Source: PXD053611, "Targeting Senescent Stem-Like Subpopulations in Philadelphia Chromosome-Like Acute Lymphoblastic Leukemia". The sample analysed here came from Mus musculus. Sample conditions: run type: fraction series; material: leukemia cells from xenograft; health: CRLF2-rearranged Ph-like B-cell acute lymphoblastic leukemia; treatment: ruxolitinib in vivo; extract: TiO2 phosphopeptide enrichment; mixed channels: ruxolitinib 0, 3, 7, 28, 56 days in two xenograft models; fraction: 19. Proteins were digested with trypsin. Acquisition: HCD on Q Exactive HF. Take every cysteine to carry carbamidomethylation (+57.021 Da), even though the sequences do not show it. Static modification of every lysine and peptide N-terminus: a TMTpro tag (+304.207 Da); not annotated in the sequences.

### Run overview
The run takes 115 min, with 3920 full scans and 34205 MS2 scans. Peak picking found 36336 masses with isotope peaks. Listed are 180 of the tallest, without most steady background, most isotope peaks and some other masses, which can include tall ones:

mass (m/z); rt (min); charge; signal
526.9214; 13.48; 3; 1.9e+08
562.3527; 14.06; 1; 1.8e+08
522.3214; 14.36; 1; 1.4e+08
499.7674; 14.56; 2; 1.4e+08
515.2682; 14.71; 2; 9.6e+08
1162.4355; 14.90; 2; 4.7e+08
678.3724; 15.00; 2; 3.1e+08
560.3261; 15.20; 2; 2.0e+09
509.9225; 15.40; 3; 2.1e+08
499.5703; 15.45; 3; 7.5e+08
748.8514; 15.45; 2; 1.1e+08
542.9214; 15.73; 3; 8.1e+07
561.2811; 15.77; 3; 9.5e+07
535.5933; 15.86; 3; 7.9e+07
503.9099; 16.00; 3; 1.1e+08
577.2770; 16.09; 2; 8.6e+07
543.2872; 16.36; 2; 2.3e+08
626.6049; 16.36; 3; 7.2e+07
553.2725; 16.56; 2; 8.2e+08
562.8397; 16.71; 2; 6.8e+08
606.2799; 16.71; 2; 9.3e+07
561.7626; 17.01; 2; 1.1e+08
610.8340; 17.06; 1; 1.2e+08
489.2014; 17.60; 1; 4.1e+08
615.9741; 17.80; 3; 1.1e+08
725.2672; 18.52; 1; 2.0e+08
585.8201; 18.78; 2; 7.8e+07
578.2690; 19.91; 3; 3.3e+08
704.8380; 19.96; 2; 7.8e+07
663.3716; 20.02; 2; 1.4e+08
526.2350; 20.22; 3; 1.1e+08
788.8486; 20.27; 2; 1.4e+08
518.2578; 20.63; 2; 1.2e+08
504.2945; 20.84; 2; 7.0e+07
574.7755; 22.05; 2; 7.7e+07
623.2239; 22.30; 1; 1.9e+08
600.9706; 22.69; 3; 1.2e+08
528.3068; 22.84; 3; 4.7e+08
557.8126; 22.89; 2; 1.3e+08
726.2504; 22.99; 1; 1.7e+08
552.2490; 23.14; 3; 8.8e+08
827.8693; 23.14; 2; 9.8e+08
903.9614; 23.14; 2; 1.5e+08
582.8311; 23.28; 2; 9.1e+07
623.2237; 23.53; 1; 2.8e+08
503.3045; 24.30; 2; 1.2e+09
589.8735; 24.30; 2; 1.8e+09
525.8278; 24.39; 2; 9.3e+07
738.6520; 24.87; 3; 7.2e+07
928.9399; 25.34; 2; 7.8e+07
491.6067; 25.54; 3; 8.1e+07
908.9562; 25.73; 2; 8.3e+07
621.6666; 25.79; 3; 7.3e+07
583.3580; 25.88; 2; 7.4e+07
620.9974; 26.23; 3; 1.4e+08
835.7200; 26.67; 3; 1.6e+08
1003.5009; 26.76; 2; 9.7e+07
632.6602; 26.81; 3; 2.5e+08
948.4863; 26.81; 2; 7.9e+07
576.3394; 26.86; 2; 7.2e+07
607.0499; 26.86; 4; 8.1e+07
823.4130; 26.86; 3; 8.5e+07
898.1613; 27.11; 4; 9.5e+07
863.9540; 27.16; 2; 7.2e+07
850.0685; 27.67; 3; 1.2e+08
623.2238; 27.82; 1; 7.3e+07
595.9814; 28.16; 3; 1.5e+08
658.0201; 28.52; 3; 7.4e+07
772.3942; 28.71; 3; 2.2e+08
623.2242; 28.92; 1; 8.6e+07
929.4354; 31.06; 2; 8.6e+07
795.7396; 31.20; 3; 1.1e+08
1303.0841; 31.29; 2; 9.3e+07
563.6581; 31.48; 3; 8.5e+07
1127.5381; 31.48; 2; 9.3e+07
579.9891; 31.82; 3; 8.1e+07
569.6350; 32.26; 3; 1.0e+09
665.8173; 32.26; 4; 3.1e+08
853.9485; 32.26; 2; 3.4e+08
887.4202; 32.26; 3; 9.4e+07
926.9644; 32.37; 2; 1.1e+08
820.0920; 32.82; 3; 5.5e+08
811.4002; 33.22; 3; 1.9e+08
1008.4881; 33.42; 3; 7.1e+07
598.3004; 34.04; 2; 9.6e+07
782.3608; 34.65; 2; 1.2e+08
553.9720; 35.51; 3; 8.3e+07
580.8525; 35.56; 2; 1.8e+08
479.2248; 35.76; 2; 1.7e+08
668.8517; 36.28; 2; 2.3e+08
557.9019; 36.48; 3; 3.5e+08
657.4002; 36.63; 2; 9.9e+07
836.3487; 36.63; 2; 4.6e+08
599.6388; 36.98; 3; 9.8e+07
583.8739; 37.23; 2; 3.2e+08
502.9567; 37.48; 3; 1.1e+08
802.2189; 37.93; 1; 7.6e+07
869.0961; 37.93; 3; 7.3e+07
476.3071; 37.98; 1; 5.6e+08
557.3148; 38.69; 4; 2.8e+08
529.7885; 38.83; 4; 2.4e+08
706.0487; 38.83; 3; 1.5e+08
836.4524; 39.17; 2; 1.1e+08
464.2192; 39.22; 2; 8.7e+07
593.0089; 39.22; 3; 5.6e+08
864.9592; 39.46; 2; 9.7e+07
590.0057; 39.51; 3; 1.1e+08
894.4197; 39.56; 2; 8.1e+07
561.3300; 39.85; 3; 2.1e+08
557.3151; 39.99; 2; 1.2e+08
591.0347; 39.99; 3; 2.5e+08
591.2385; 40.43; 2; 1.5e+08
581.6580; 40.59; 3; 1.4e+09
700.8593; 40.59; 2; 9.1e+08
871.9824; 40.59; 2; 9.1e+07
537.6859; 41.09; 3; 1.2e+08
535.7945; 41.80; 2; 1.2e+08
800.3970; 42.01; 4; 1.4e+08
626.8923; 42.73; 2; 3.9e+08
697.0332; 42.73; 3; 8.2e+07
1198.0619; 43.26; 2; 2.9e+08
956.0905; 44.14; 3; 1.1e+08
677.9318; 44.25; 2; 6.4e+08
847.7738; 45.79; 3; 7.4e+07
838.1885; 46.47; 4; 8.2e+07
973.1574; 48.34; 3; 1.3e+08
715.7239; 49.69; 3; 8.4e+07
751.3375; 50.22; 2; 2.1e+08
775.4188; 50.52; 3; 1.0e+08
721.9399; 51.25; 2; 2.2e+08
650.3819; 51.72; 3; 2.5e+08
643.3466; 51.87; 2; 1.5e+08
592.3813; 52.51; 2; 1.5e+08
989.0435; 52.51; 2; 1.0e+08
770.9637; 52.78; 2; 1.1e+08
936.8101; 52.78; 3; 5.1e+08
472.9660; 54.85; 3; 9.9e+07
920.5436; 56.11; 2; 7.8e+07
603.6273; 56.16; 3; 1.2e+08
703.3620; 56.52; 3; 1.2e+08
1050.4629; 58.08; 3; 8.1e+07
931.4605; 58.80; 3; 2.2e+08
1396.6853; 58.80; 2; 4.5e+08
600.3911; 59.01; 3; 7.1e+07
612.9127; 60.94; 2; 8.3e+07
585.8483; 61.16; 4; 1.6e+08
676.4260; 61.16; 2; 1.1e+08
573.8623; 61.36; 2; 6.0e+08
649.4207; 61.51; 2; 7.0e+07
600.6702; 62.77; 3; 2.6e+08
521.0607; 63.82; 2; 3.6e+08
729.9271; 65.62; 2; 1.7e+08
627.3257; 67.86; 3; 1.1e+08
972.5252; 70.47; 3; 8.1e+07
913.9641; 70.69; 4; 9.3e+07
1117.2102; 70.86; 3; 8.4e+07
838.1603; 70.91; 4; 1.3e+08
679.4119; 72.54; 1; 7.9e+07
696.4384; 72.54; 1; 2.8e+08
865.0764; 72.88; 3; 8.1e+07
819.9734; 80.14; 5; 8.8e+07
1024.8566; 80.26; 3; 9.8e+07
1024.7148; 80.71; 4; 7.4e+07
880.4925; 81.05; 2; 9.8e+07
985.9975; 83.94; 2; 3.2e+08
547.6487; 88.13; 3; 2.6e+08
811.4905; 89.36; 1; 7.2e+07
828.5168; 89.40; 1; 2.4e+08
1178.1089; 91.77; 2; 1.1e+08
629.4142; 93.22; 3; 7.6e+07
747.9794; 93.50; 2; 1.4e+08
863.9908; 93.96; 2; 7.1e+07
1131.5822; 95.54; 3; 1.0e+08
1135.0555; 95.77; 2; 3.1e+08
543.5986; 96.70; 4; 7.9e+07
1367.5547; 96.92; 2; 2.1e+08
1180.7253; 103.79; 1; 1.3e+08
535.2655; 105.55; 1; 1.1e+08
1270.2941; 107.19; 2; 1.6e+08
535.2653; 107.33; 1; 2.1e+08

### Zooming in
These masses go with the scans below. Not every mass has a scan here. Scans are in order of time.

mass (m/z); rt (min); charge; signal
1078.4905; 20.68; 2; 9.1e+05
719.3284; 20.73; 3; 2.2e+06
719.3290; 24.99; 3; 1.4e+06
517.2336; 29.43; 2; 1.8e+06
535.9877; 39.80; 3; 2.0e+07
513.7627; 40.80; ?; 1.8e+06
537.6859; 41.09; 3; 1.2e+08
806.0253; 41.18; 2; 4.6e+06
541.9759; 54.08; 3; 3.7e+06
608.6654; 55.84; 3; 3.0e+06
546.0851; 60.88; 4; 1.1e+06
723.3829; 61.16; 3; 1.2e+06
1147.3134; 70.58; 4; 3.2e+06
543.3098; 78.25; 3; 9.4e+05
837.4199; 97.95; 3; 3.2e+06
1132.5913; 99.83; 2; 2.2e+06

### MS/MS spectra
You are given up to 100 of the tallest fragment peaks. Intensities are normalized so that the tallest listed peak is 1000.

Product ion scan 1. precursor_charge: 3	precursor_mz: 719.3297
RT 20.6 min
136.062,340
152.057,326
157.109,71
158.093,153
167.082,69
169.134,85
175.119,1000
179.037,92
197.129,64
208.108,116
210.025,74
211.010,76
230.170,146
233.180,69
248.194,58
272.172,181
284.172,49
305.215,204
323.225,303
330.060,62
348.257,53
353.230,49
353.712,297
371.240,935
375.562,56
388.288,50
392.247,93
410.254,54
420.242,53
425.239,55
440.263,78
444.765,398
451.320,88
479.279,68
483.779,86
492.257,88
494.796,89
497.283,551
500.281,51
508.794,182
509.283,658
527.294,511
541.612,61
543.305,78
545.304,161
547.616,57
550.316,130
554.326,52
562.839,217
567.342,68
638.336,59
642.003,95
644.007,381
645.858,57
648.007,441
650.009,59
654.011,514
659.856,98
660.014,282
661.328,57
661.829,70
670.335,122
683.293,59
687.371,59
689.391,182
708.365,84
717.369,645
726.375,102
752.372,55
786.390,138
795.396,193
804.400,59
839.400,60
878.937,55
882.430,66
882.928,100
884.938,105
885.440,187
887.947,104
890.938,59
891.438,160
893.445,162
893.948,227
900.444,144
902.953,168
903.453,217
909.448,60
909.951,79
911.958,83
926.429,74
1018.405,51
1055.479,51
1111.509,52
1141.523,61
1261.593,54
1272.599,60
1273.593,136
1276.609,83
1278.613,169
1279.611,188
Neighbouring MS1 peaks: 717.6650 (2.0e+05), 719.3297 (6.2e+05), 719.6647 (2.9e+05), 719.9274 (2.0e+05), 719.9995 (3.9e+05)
ID: SSARLS[Phospho]QSSQDSS[Phospho]PVR
ID confidence: 95%
Labelled peaks:
175.119 y1
371.240 y3
392.247 b1
479.279 b2
550.316 b3
353.712 b4^2
410.254 b5^2
157.109 y1-18
158.093 y1-17
353.230 y3-18
440.263 y4-98
527.294 y5-98
689.391 b4-17
444.765 b6-98^2
508.794 b7-98^2
659.856 b10-98^2
717.369 b11-98^2
305.215 tag ion

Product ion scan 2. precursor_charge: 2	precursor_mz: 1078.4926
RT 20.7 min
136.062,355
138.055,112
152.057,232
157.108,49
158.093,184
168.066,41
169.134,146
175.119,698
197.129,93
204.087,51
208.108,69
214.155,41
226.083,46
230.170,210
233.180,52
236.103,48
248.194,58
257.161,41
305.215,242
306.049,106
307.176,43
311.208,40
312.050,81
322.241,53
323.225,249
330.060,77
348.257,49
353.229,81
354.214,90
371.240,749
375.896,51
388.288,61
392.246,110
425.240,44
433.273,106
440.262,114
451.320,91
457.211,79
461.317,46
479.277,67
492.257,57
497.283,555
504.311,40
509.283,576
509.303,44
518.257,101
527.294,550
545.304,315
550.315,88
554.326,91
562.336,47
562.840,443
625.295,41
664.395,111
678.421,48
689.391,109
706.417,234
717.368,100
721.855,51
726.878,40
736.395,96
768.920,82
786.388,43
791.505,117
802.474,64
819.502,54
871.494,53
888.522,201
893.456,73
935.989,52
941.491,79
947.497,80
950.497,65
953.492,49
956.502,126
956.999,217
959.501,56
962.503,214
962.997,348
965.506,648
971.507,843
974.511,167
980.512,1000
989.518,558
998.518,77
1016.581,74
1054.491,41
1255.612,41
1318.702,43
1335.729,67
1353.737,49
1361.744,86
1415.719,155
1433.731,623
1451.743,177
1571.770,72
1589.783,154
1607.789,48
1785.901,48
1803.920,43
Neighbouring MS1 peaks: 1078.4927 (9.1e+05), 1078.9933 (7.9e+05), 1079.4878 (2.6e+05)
Same neutral mass as scan 1, in a different charge state and at about the same time. Shared peaks include scan 1's b1, b2, b3, y1 and y3.
ID: SSARLS[Phospho]QSSQDSS[Phospho]PVR
ID confidence: 65%
Could also be: SSARLSQSS[Phospho]QDSS[Phospho]PVR (15%); SSARLSQS[Phospho]SQDSS[Phospho]PVR (15%)
Labelled peaks, assuming the first:
175.119 y1
371.240 y3
392.246 b1
479.277 b2
550.315 b3
706.417 b4
819.502 b5
157.108 y1-18
158.093 y1-17
257.161 y2-17
353.229 y3-18
354.214 y3-17
440.262 y4-98
527.294 y5-98
689.391 b4-17
802.474 b5-17
888.522 b6-98
1016.581 b7-98
1318.702 b10-98
1433.731 b11-98
717.368 b11-98^2
678.421 a4
791.505 a5
305.215 tag ion

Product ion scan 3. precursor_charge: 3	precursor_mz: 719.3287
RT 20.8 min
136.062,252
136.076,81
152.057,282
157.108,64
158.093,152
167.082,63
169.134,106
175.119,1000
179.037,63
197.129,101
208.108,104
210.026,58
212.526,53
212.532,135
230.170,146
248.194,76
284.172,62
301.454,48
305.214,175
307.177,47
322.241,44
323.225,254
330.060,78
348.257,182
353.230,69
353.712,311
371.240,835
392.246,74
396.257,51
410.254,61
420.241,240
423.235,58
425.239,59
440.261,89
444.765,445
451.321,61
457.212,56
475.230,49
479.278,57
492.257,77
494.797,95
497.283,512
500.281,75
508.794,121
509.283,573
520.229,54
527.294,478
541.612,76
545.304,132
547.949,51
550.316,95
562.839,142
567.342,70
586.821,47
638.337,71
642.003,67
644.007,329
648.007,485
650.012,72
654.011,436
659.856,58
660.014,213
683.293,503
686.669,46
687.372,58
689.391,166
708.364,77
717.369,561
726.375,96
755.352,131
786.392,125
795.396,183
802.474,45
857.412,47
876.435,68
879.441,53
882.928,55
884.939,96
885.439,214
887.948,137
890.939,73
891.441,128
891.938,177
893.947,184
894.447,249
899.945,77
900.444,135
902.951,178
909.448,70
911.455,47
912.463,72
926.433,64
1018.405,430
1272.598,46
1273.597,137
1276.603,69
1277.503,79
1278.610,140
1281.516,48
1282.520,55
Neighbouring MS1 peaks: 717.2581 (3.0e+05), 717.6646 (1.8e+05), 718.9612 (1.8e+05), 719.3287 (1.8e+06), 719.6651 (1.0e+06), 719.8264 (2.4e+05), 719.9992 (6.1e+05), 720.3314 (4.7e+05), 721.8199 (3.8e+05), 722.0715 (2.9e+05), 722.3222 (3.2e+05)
The same precursor as scan 1 and at about the same time. Recurring here: scan 1's b1, b2, b3, b4^2, b5^2, y1 and y3.
ID: SSARLS[Phospho]QSSQDSS[Phospho]PVR
ID confidence: 95%
Labelled peaks:
175.119 y1
371.240 y3
392.246 b1
479.278 b2
550.316 b3
353.712 b4^2
410.254 b5^2
157.108 y1-18
158.093 y1-17
353.230 y3-18
440.261 y4-98
520.229 y4-18
527.294 y5-98
857.412 y8-98
689.391 b4-17
802.474 b5-17
444.765 b6-98^2
508.794 b7-98^2
659.856 b10-98^2
717.369 b11-98^2
686.669 parent-98^3
305.214 tag ion

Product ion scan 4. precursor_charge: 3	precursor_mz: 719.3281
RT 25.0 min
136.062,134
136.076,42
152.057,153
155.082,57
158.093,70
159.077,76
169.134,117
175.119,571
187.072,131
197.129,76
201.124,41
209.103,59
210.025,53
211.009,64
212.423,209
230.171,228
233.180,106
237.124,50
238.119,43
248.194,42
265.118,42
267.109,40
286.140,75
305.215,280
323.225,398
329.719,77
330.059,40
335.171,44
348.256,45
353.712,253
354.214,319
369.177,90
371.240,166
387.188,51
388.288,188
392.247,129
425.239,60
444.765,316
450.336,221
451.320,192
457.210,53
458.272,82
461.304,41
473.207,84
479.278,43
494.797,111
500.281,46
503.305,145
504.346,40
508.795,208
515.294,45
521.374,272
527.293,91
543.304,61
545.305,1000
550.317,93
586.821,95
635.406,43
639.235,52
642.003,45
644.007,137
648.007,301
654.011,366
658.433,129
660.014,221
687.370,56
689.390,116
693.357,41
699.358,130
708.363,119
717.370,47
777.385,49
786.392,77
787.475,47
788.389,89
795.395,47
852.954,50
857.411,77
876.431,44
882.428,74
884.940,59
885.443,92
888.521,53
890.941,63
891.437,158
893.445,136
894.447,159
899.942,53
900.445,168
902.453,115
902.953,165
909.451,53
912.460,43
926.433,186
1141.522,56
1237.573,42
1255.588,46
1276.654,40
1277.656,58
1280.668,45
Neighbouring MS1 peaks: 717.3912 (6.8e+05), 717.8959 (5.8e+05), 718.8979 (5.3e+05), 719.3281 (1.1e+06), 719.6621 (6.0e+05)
The same precursor as scan 3, but 4 min later. A modification may sit on another residue here, which would move the fragments between the two sites. The peaks in common include scan 3's b1, b2, b3, b4^2, y1 and y3.
ID: SSARLS[Phospho]QSS[Phospho]QDSSPVR
ID confidence: 80%
Could also be: SSARLS[Phospho]QS[Phospho]SQDSSPVR (15%)
Labelled peaks, assuming the first:
175.119 y1
371.240 y3
458.272 y4
545.305 y5
788.389 y7
392.247 b1
479.278 b2
550.317 b3
353.712 b4^2
158.093 y1-17
354.214 y3-17
527.293 y5-18
857.411 y8-98
689.390 b4-17
888.521 b6-98
444.765 b6-98^2
508.795 b7-98^2
305.215 tag ion

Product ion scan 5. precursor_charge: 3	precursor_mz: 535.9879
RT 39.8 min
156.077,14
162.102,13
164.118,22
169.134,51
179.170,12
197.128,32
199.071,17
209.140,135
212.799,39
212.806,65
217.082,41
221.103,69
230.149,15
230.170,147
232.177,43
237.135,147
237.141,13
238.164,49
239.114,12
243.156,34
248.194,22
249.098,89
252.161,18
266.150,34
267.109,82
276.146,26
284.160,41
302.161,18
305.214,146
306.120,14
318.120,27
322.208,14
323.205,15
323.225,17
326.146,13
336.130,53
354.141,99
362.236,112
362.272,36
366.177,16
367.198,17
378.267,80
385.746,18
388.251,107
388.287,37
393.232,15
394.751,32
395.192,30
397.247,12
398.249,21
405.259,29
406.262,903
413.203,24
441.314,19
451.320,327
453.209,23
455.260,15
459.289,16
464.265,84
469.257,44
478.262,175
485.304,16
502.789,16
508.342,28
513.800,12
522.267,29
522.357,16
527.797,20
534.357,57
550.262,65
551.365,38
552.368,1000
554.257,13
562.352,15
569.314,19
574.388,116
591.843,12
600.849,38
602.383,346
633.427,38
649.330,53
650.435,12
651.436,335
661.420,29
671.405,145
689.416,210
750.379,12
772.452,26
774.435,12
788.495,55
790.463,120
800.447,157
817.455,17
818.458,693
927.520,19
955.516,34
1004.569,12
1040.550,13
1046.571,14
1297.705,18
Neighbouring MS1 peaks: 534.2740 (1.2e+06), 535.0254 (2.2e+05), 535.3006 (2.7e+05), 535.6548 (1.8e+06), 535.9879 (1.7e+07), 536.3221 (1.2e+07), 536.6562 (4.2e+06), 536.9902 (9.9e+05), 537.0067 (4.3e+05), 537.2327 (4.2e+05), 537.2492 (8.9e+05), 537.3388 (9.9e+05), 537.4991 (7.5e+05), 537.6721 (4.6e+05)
ID: TPVSEHVTK
ID confidence: 99%
Labelled peaks:
451.320 y1
552.368 y2
651.436 y3
788.495 y4
394.751 y4^2
1004.569 y6
502.789 y6^2
600.849 y8^2
406.262 b1
602.383 b3
689.416 b4
818.458 b5
955.516 b6
478.262 b6^2
527.797 b7^2
534.357 y2-18
633.427 y3-18
385.746 y4-18^2
591.843 y8-18^2
485.304 b2-18
671.405 b4-18
800.447 b5-18
469.257 b6-18^2
569.314 b8-18^2
378.267 a1
574.388 a3
661.420 a4
790.463 a5
927.520 a6
169.134 int(PV-28)
197.128 int(PV)
199.071 int(SE-18)
209.140 int(HV-28)
217.082 int(SE)
237.135 int(HV)
239.114 int(EH-28)
249.098 int(EH-18)
266.150 int(PVS-18)
267.109 int(EH)
284.160 int(PVS)
336.130 int(SEH-18)
354.141 int(SEH)
366.177 int(EHV)
413.203 int(PVSE)
453.209 int(VSEH)
550.262 int(PVSEH)
649.330 int(PVSEHV)
305.214 tag ion

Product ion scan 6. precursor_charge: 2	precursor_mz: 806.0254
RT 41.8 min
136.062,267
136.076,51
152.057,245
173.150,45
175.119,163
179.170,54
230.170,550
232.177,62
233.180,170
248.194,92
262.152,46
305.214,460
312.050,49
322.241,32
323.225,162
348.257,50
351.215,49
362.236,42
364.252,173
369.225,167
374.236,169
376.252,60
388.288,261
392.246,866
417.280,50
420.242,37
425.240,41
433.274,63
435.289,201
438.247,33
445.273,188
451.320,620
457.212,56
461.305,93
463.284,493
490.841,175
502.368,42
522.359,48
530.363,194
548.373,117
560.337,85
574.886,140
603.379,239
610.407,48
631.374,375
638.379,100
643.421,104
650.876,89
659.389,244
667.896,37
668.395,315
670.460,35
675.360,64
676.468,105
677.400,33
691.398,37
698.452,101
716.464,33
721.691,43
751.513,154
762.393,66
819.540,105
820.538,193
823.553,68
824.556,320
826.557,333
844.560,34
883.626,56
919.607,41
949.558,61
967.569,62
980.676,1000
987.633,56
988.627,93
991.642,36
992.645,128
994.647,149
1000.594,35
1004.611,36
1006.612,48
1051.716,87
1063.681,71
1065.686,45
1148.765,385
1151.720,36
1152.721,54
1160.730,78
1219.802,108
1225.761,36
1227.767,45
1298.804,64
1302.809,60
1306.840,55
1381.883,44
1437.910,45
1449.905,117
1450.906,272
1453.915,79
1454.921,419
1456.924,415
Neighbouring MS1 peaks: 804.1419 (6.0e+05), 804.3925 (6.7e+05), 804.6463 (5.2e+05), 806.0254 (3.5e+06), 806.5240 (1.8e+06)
ID: SAPAPKK
ID confidence: 99%
Labelled peaks:
451.320 y1
883.626 y2
980.676 y3
1051.716 y4
1148.765 y5
574.886 y5^2
1219.802 y6
610.407 y6^2
392.246 b1
463.284 b2
560.337 b3
631.374 b4
1160.730 b6
445.273 b2-18
364.252 a1
435.289 a2
603.379 a4
698.452 int(PAPK)
305.214 tag ion

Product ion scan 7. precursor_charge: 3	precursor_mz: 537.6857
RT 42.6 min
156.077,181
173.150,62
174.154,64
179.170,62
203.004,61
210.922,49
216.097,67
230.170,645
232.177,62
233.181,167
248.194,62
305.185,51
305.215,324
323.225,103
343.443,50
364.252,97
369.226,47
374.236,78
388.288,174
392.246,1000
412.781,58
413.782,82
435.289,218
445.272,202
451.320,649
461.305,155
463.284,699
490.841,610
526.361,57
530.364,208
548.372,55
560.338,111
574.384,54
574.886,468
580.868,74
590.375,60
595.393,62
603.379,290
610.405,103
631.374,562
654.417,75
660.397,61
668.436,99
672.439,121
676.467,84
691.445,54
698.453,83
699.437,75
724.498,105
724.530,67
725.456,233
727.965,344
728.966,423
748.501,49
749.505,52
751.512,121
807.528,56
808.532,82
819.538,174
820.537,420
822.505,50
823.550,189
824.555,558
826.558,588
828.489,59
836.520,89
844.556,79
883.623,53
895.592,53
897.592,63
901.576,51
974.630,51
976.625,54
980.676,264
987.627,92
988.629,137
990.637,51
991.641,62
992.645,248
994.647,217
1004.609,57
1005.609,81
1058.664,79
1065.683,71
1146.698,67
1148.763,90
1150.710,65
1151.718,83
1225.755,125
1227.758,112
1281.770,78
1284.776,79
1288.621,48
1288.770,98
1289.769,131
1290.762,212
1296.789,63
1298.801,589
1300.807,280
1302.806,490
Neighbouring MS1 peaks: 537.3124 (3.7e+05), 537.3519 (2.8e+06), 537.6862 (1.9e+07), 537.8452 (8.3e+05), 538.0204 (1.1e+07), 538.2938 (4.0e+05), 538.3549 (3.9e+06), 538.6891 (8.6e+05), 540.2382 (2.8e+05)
The same neutral mass as scan 6, in a different charge state. Shared peaks include scan 6's b3, b4, y1, y2, y3, y5, y5^2 and y6^2.
ID: SAPAPKK
ID confidence: 99%
Labelled peaks:
451.320 y1
883.623 y2
980.676 y3
490.841 y3^2
526.361 y4^2
1148.763 y5
574.886 y5^2
610.405 y6^2
392.246 b1
463.284 b2
560.338 b3
631.374 b4
580.868 b6^2
445.272 b2-18
364.252 a1
435.289 a2
603.379 a4
698.453 int(PAPK)
305.215 tag ion

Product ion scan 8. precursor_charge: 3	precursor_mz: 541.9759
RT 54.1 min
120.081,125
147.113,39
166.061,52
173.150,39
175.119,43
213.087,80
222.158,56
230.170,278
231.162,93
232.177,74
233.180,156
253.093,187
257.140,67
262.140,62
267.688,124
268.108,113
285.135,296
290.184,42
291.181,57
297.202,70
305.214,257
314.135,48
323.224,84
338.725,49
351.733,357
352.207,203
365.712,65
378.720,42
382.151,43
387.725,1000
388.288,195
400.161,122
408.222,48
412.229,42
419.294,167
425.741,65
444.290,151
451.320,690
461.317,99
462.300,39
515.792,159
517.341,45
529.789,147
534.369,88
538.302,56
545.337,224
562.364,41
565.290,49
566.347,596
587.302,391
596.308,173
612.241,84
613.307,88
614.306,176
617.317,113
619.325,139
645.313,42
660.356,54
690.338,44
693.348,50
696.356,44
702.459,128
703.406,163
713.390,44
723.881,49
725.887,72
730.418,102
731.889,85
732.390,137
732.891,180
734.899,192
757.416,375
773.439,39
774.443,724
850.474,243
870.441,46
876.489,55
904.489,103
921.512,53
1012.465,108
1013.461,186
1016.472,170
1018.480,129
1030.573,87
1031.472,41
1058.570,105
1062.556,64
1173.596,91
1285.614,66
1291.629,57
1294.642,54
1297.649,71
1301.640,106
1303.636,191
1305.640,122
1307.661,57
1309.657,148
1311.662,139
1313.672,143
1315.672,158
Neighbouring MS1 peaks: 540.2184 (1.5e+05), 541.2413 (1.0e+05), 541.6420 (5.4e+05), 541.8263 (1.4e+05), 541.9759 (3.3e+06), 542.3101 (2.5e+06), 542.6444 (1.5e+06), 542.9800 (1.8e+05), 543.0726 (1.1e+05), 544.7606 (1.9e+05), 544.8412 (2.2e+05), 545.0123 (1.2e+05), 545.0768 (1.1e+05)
ID: RTVEMHN[Deamidated]K
ID confidence: 95%
Labelled peaks:
451.320 y1
566.347 y2
703.406 y3
352.207 y3^2
1062.556 y6
461.317 b1
231.162 b1^2
562.364 b2
921.512 b5
1058.570 b6
529.789 b6^2
1173.596 b7
587.302 b7^2
545.337 b2-17
904.489 b5-17
534.369 a2
1030.573 a6
305.214 tag ion

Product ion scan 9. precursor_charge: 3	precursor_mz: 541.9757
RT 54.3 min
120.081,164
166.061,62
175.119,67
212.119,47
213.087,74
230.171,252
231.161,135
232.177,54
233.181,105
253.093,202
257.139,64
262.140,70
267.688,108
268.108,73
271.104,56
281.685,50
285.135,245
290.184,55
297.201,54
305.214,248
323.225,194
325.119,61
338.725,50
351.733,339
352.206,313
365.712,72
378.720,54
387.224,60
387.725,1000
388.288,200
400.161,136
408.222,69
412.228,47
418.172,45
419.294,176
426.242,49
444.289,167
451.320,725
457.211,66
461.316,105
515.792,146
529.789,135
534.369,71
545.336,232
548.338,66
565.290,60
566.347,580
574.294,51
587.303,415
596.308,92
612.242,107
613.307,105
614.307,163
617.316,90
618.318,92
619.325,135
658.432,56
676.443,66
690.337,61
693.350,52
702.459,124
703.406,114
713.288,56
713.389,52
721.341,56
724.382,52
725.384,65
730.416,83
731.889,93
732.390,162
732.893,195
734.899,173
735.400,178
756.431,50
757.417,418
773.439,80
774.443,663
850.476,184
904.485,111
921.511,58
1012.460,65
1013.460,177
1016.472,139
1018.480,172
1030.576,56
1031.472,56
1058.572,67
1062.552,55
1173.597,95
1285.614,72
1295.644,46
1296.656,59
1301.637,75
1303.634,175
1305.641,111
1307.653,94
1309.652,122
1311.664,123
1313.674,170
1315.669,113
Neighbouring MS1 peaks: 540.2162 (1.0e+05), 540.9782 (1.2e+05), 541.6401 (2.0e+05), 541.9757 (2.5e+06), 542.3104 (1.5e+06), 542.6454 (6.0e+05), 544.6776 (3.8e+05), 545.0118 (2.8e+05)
Same precursor as scan 8 and at about the same time. The peaks in common include scan 8's b6^2, b7, b7^2, y1, y2, y3, y3^2 and y6.
ID: RTVEMHN[Deamidated]K
ID confidence: 95%
Labelled peaks:
451.320 y1
566.347 y2
703.406 y3
352.206 y3^2
1062.552 y6
461.316 b1
231.161 b1^2
281.685 b2^2
921.511 b5
1058.572 b6
529.789 b6^2
1173.597 b7
587.303 b7^2
548.338 y2-18
545.336 b2-17
387.224 b4-17^2
904.485 b5-17
534.369 a2
1030.576 a6
305.214 tag ion

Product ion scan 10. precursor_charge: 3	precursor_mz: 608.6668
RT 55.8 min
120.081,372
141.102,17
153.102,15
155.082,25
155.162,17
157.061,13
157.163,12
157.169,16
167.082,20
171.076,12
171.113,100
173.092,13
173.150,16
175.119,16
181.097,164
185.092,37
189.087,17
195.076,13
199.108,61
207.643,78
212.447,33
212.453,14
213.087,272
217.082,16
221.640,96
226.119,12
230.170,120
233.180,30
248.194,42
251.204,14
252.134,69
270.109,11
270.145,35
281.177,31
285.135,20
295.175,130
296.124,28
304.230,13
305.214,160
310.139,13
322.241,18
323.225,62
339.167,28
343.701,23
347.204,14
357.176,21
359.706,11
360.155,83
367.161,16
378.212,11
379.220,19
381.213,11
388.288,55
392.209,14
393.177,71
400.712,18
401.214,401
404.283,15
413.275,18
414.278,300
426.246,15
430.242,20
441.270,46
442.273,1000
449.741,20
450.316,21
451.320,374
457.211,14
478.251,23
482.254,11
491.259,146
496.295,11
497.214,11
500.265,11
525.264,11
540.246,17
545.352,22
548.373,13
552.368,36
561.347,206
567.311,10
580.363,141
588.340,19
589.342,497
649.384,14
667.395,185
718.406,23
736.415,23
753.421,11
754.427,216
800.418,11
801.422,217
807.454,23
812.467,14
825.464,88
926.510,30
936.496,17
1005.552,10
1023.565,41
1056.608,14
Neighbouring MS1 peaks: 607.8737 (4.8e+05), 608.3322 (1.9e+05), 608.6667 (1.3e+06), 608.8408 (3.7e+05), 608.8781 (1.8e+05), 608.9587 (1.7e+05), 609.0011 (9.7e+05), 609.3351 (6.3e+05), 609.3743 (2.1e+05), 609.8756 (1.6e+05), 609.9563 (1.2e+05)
ID: HFPDPTASSEK
ID confidence: 99%
Labelled peaks:
451.320 y1
580.363 y2
667.395 y3
754.427 y4
825.464 y5
926.510 y6
1023.565 y7
442.273 b1
221.640 b1^2
589.342 b2
295.175 b2^2
343.701 b3^2
801.422 b4
401.214 b4^2
449.741 b5^2
500.265 b6^2
649.384 y3-18
736.415 y4-18
807.454 y5-18
1005.552 y7-18
392.209 b4-18^2
491.259 b6-18^2
414.278 a1
561.347 a2
155.082 int(TA-18)
171.113 int(PT-28)
173.092 int(TA)
181.097 int(PT-18)
185.092 int(PD-28)
189.087 int(SE-28)
199.108 int(PT)
213.087 int(PD)
217.082 int(SE)
252.134 int(PTA-18)
270.145 int(PTA)
310.139 int(PDP)
357.176 int(PTAS)
360.155 int(FPD)
457.211 int(FPDP)
120.081 immonium F
305.214 tag ion

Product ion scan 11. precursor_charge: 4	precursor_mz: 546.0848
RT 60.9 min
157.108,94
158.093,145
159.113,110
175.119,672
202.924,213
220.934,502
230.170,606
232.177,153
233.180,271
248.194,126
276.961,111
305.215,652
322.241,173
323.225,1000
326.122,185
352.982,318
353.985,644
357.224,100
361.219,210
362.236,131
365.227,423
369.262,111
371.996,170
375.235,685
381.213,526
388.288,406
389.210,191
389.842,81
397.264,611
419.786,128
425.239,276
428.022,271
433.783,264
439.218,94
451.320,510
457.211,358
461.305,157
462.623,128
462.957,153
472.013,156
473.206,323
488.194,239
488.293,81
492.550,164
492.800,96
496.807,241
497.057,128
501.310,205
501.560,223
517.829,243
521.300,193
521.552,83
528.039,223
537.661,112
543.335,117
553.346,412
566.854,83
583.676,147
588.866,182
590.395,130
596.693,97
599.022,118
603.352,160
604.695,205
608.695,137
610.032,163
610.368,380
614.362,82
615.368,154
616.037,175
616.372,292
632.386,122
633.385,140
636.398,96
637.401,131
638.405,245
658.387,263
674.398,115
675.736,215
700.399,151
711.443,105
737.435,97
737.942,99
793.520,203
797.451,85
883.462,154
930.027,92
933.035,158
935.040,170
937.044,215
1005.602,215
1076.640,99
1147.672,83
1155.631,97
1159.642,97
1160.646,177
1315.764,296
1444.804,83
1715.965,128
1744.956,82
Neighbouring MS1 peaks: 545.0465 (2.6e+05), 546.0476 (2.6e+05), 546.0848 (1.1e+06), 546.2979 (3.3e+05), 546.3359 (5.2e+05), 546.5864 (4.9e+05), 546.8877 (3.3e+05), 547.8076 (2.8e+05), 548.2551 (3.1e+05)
ID: KEPAAAPDSVRK
ID confidence: 99%
Labelled peaks:
451.320 y1
793.520 y4
397.264 y4^2
1005.602 y6
1076.640 y7
1147.672 y8
1315.764 y10
658.387 y10^2
1444.804 y11
369.262 b1^2
433.783 b2^2
517.829 b4^2
553.346 b5^2
588.866 b6^2
590.395 y2-17
305.215 tag ion

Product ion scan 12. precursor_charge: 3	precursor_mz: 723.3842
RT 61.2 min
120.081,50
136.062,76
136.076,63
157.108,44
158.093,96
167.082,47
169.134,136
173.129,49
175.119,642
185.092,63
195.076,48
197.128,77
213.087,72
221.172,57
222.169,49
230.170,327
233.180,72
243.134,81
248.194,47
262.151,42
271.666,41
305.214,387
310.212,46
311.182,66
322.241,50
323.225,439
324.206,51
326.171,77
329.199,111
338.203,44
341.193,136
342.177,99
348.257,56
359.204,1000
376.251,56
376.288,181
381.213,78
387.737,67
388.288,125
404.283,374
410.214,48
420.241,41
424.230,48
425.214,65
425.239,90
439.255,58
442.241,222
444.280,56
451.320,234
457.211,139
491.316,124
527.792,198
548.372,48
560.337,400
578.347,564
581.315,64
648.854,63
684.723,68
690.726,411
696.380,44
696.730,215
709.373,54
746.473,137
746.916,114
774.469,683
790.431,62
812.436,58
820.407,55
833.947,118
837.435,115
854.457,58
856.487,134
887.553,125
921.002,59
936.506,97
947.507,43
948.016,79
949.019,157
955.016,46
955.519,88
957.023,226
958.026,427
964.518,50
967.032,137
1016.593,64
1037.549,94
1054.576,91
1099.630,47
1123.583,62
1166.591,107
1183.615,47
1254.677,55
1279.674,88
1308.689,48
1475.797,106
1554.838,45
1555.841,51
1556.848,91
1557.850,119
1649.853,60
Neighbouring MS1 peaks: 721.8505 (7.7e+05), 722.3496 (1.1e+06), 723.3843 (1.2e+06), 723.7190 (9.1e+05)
ID: VSSPVLETVQQRT[Phospho]PSR
ID confidence: 99%
Labelled peaks:
175.119 y1
262.151 y2
359.204 y3
404.283 b1
491.316 b2
578.347 b3
774.469 b5
887.553 b6
1016.593 b7
157.108 y1-18
158.093 y1-17
341.193 y3-18
342.177 y3-17
442.241 y4-98
854.457 y7-98
1054.576 y9-98
527.792 y9-98^2
1183.615 y10-98
648.854 y11-98^2
746.916 y13-98^2
790.431 y14-98^2
833.947 y15-98^2
560.337 b3-18
1099.630 b8-18
856.487 b13-98^2
376.288 a1
746.473 a5
690.726 parent-98^3
167.082 int(SP-18)
169.134 int(PV-28)
185.092 int(SP)
197.128 int(PV)
243.134 int(LE)
310.212 int(PVL)
439.255 int(PVLE)
305.214 tag ion

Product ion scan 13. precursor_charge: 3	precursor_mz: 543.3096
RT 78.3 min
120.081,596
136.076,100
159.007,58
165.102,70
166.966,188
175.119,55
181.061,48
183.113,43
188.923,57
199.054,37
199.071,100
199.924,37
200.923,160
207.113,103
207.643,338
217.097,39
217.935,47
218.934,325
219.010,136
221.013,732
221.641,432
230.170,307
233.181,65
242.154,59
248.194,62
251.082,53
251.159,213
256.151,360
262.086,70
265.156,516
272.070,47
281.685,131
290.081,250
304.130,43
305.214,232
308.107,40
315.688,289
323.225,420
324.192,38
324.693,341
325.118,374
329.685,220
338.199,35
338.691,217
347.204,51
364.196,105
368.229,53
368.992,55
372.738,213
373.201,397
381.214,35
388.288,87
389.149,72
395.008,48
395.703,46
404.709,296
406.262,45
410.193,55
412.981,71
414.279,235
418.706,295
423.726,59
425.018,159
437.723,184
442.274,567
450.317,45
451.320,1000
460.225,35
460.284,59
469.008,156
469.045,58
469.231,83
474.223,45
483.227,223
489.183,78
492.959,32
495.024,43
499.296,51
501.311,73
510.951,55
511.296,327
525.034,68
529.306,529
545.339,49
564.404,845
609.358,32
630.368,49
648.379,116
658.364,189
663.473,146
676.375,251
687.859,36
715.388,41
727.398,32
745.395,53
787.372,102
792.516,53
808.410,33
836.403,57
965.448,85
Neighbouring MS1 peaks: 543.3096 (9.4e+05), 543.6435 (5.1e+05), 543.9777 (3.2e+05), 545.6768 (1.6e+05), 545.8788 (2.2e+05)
ID: HSFCEVLK
ID confidence: 99%
Labelled peaks:
451.320 y1
564.404 y2
663.473 y3
792.516 y4
442.274 b1
221.641 b1^2
529.306 b2
265.156 b2^2
676.375 b3
338.691 b3^2
836.403 b4
418.706 b4^2
965.448 b5
483.227 b5^2
511.296 b2-18
256.151 b2-18^2
658.364 b3-18
329.685 b3-18^2
474.223 b5-18^2
414.279 a1
501.311 a2
648.379 a3
808.410 a4
262.086 int(CE-28)
272.070 int(CE-18)
290.081 int(CE)
308.107 int(FC)
389.149 int(CEV)
120.081 immonium F
305.214 tag ion

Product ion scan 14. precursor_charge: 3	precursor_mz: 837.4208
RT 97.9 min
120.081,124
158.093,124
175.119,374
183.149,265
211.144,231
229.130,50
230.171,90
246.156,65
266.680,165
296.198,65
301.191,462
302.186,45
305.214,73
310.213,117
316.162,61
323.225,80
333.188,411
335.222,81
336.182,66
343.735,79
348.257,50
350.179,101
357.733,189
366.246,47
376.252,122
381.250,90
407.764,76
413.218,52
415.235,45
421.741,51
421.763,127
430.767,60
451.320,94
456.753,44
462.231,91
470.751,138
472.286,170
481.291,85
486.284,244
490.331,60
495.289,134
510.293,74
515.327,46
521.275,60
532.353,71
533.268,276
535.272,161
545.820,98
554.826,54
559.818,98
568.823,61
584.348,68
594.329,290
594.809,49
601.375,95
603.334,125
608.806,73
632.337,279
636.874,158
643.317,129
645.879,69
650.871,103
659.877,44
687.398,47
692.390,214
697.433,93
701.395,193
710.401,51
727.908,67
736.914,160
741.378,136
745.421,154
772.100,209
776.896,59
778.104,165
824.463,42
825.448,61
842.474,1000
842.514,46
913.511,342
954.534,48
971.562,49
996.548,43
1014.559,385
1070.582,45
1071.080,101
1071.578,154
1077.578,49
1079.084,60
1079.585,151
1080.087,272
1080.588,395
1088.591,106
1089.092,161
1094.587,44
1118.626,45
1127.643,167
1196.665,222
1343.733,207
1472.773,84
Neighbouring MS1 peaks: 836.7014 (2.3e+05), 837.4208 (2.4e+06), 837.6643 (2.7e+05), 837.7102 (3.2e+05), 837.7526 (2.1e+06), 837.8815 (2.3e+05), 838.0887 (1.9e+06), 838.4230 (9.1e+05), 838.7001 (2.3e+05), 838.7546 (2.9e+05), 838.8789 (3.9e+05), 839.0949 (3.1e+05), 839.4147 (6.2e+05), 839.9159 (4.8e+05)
ID: ARS[Phospho]IQEFS[Phospho]LTAPLVAESAR
ID confidence: 98%
Labelled peaks:
175.119 y1
246.156 y2
333.188 y3
462.231 y4
533.268 y5
632.337 y6
745.421 y7
842.474 y8
421.741 y8^2
913.511 y9
1014.559 y10
1127.643 y11
376.252 b1
532.353 b2
266.680 b2^2
350.179 b3^2
470.751 b5^2
535.272 b6^2
608.806 b7^2
158.093 y1-17
229.130 y2-17
316.162 y3-17
824.463 y8-18
825.448 y8-17
996.548 y10-18
1196.665 y12-98
1343.733 y13-98
1472.773 y14-98
515.327 b2-17
601.375 b3-98
301.191 b3-98^2
357.733 b4-98^2
842.514 b5-98
421.763 b5-98^2
971.562 b6-98
486.284 b6-98^2
1118.626 b7-98
559.818 b7-98^2
643.317 b8-98^2
348.257 a1
183.149 int(PL-28)
211.144 int(PL)
310.213 int(PLV)
381.250 int(APLV)
510.293 int(PLVAE)
120.081 immonium F
305.214 tag ion

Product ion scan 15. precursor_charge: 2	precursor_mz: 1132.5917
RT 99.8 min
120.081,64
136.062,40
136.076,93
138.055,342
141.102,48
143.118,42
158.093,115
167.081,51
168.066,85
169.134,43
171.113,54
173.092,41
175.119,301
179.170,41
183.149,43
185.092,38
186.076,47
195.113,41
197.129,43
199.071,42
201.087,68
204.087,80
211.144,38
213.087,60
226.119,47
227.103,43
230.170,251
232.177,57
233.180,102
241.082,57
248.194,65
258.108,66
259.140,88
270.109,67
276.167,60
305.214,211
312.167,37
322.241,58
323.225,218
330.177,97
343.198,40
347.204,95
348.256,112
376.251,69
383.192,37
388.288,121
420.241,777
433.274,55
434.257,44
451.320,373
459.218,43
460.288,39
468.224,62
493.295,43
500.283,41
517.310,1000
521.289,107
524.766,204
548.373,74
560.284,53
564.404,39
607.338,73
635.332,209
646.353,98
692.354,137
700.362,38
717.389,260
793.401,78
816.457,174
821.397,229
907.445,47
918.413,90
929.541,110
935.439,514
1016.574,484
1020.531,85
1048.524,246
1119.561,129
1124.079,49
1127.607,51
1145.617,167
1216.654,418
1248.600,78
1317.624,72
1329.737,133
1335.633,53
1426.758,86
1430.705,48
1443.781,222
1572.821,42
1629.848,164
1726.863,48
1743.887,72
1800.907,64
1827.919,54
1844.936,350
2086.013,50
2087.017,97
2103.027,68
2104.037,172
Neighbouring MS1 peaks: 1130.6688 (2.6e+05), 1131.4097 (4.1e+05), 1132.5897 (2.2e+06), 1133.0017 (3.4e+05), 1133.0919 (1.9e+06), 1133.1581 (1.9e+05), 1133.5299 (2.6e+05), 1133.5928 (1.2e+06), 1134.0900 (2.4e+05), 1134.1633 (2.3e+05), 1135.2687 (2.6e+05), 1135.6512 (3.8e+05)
ID: DTNGENIAESLVAEGLATR
ID confidence: 99%
Labelled peaks:
175.119 y1
276.167 y2
347.204 y3
460.288 y4
517.310 y5
646.353 y6
717.389 y7
816.457 y8
929.541 y9
1016.574 y10
1145.617 y11
1216.654 y12
1329.737 y13
1443.781 y14
1572.821 y15
1629.848 y16
1743.887 y17
1844.936 y18
420.241 b1
521.289 b2
635.332 b3
692.354 b4
821.397 b5
935.439 b6
1048.524 b7
1119.561 b8
1248.600 b9
1335.633 b10
158.093 y1-17
259.140 y2-17
330.177 y3-17
500.283 y5-17
700.362 y7-17
1127.607 y11-18
1426.758 y14-17
1726.863 y17-17
1827.919 y18-17
918.413 b6-17
1317.624 b10-18
1430.705 b11-18
493.295 a2
607.338 a3
793.401 a5
907.445 a6
1020.531 a7
1124.079 parent-17^2
143.118 int(VA-28)
171.113 int(VA)
173.092 int(AT)
201.087 int(AE)
258.108 int(AEG)
343.198 int(GLAT)
305.214 tag ion

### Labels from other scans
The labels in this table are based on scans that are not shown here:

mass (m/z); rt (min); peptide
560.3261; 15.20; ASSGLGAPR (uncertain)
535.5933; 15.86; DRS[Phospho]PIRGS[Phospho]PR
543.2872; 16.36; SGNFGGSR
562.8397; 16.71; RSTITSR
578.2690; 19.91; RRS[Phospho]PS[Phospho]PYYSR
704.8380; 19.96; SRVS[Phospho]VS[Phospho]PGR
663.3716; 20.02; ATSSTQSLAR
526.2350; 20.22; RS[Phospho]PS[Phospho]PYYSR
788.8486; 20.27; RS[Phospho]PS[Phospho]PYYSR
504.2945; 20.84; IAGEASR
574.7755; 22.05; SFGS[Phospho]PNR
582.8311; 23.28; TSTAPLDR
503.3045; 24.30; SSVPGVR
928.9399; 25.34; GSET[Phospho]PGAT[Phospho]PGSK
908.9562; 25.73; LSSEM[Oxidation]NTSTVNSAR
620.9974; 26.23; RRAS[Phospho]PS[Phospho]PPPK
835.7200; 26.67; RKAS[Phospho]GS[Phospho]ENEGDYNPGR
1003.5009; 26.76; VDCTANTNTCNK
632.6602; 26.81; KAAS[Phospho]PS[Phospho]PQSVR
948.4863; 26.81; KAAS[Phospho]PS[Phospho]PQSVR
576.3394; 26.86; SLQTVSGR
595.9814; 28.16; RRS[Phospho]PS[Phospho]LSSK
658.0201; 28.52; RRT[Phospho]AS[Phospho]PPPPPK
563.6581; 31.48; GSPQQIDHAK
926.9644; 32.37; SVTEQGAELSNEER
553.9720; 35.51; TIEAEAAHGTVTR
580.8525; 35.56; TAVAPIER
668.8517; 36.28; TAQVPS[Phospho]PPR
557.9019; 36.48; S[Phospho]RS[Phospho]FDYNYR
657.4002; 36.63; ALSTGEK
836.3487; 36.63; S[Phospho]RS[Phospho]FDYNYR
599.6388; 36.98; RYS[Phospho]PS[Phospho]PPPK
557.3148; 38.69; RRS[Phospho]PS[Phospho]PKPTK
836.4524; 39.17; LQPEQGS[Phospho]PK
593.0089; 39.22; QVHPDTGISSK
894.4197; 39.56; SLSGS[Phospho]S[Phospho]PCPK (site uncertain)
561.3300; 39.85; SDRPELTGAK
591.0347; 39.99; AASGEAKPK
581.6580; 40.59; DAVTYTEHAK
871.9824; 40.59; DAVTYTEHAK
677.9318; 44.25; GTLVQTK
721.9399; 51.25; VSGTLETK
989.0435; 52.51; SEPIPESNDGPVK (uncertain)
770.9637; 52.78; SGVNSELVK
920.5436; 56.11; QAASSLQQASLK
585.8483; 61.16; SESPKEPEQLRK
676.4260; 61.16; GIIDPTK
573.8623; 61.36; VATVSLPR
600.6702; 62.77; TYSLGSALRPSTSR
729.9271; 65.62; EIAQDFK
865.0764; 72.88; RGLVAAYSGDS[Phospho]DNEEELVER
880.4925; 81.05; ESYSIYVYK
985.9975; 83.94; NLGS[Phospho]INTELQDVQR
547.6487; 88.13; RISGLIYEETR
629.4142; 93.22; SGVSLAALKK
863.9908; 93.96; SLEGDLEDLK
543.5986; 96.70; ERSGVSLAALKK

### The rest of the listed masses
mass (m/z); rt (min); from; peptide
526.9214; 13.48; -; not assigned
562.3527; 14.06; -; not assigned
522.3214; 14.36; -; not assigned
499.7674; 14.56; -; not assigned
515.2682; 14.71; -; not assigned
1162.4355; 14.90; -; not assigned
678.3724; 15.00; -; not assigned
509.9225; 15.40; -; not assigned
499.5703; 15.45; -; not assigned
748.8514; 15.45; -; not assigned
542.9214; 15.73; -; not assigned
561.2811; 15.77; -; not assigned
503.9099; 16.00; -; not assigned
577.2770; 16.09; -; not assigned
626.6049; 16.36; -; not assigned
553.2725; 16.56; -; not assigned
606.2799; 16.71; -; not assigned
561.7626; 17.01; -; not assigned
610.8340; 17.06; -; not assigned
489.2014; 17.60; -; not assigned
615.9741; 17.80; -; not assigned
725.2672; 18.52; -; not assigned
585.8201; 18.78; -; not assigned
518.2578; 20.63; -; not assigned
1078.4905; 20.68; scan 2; SSARLS[Phospho]QSSQDSS[Phospho]PVR (site uncertain)
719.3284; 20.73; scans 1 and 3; SSARLS[Phospho]QSSQDSS[Phospho]PVR
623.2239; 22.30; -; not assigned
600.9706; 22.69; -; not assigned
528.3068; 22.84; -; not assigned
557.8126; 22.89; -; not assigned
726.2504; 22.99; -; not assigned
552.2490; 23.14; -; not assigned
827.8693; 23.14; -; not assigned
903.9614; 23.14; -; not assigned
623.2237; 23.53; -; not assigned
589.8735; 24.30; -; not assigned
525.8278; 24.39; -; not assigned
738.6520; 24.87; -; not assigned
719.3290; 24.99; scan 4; SSARLS[Phospho]QSS[Phospho]QDSSPVR (site uncertain)
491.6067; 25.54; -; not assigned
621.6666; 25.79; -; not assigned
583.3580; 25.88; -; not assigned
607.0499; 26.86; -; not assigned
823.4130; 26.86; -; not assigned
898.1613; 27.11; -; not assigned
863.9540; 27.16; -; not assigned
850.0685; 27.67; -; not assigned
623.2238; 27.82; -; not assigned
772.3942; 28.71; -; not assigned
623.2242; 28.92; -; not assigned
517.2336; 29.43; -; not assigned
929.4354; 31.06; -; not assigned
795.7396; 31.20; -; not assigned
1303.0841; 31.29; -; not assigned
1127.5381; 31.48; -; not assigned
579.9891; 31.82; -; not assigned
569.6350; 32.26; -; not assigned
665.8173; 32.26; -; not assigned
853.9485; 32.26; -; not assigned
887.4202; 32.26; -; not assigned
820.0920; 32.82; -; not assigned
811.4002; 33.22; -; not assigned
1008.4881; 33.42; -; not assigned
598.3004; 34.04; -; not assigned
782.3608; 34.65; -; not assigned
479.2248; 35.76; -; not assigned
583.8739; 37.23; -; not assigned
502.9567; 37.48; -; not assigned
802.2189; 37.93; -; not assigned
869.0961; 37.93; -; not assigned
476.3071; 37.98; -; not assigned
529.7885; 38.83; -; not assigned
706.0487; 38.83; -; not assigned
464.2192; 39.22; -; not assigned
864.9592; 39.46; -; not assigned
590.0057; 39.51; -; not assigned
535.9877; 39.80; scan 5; TPVSEHVTK
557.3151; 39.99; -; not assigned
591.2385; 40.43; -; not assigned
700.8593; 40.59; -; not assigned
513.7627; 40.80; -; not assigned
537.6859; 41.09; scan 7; SAPAPKK
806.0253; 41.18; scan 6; SAPAPKK
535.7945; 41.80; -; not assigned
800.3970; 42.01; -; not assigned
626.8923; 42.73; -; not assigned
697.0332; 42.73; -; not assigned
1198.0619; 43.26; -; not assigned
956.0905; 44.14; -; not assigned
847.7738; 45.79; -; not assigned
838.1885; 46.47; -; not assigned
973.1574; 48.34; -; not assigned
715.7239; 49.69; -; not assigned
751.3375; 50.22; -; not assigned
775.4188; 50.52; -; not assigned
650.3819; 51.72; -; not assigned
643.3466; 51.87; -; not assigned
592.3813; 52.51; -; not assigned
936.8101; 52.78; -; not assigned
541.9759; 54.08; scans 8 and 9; RTVEMHN[Deamidated]K
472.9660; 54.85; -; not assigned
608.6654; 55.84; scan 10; HFPDPTASSEK
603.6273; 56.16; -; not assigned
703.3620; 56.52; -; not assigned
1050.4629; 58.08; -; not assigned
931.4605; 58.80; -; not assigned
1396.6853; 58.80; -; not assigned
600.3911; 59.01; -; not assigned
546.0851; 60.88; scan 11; KEPAAAPDSVRK
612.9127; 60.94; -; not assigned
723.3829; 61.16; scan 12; VSSPVLETVQQRT[Phospho]PSR
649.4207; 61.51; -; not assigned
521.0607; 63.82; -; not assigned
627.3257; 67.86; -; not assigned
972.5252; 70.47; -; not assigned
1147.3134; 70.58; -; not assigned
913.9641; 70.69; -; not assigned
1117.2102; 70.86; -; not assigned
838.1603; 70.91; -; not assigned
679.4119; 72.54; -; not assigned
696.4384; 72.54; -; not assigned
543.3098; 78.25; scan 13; HSFCEVLK
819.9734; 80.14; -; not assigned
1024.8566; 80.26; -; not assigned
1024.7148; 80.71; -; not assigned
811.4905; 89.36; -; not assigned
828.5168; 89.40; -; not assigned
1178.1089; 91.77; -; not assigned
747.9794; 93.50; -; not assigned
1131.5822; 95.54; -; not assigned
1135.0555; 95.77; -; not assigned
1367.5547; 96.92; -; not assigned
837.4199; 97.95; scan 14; ARS[Phospho]IQEFS[Phospho]LTAPLVAESAR
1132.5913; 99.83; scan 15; DTNGENIAESLVAEGLATR
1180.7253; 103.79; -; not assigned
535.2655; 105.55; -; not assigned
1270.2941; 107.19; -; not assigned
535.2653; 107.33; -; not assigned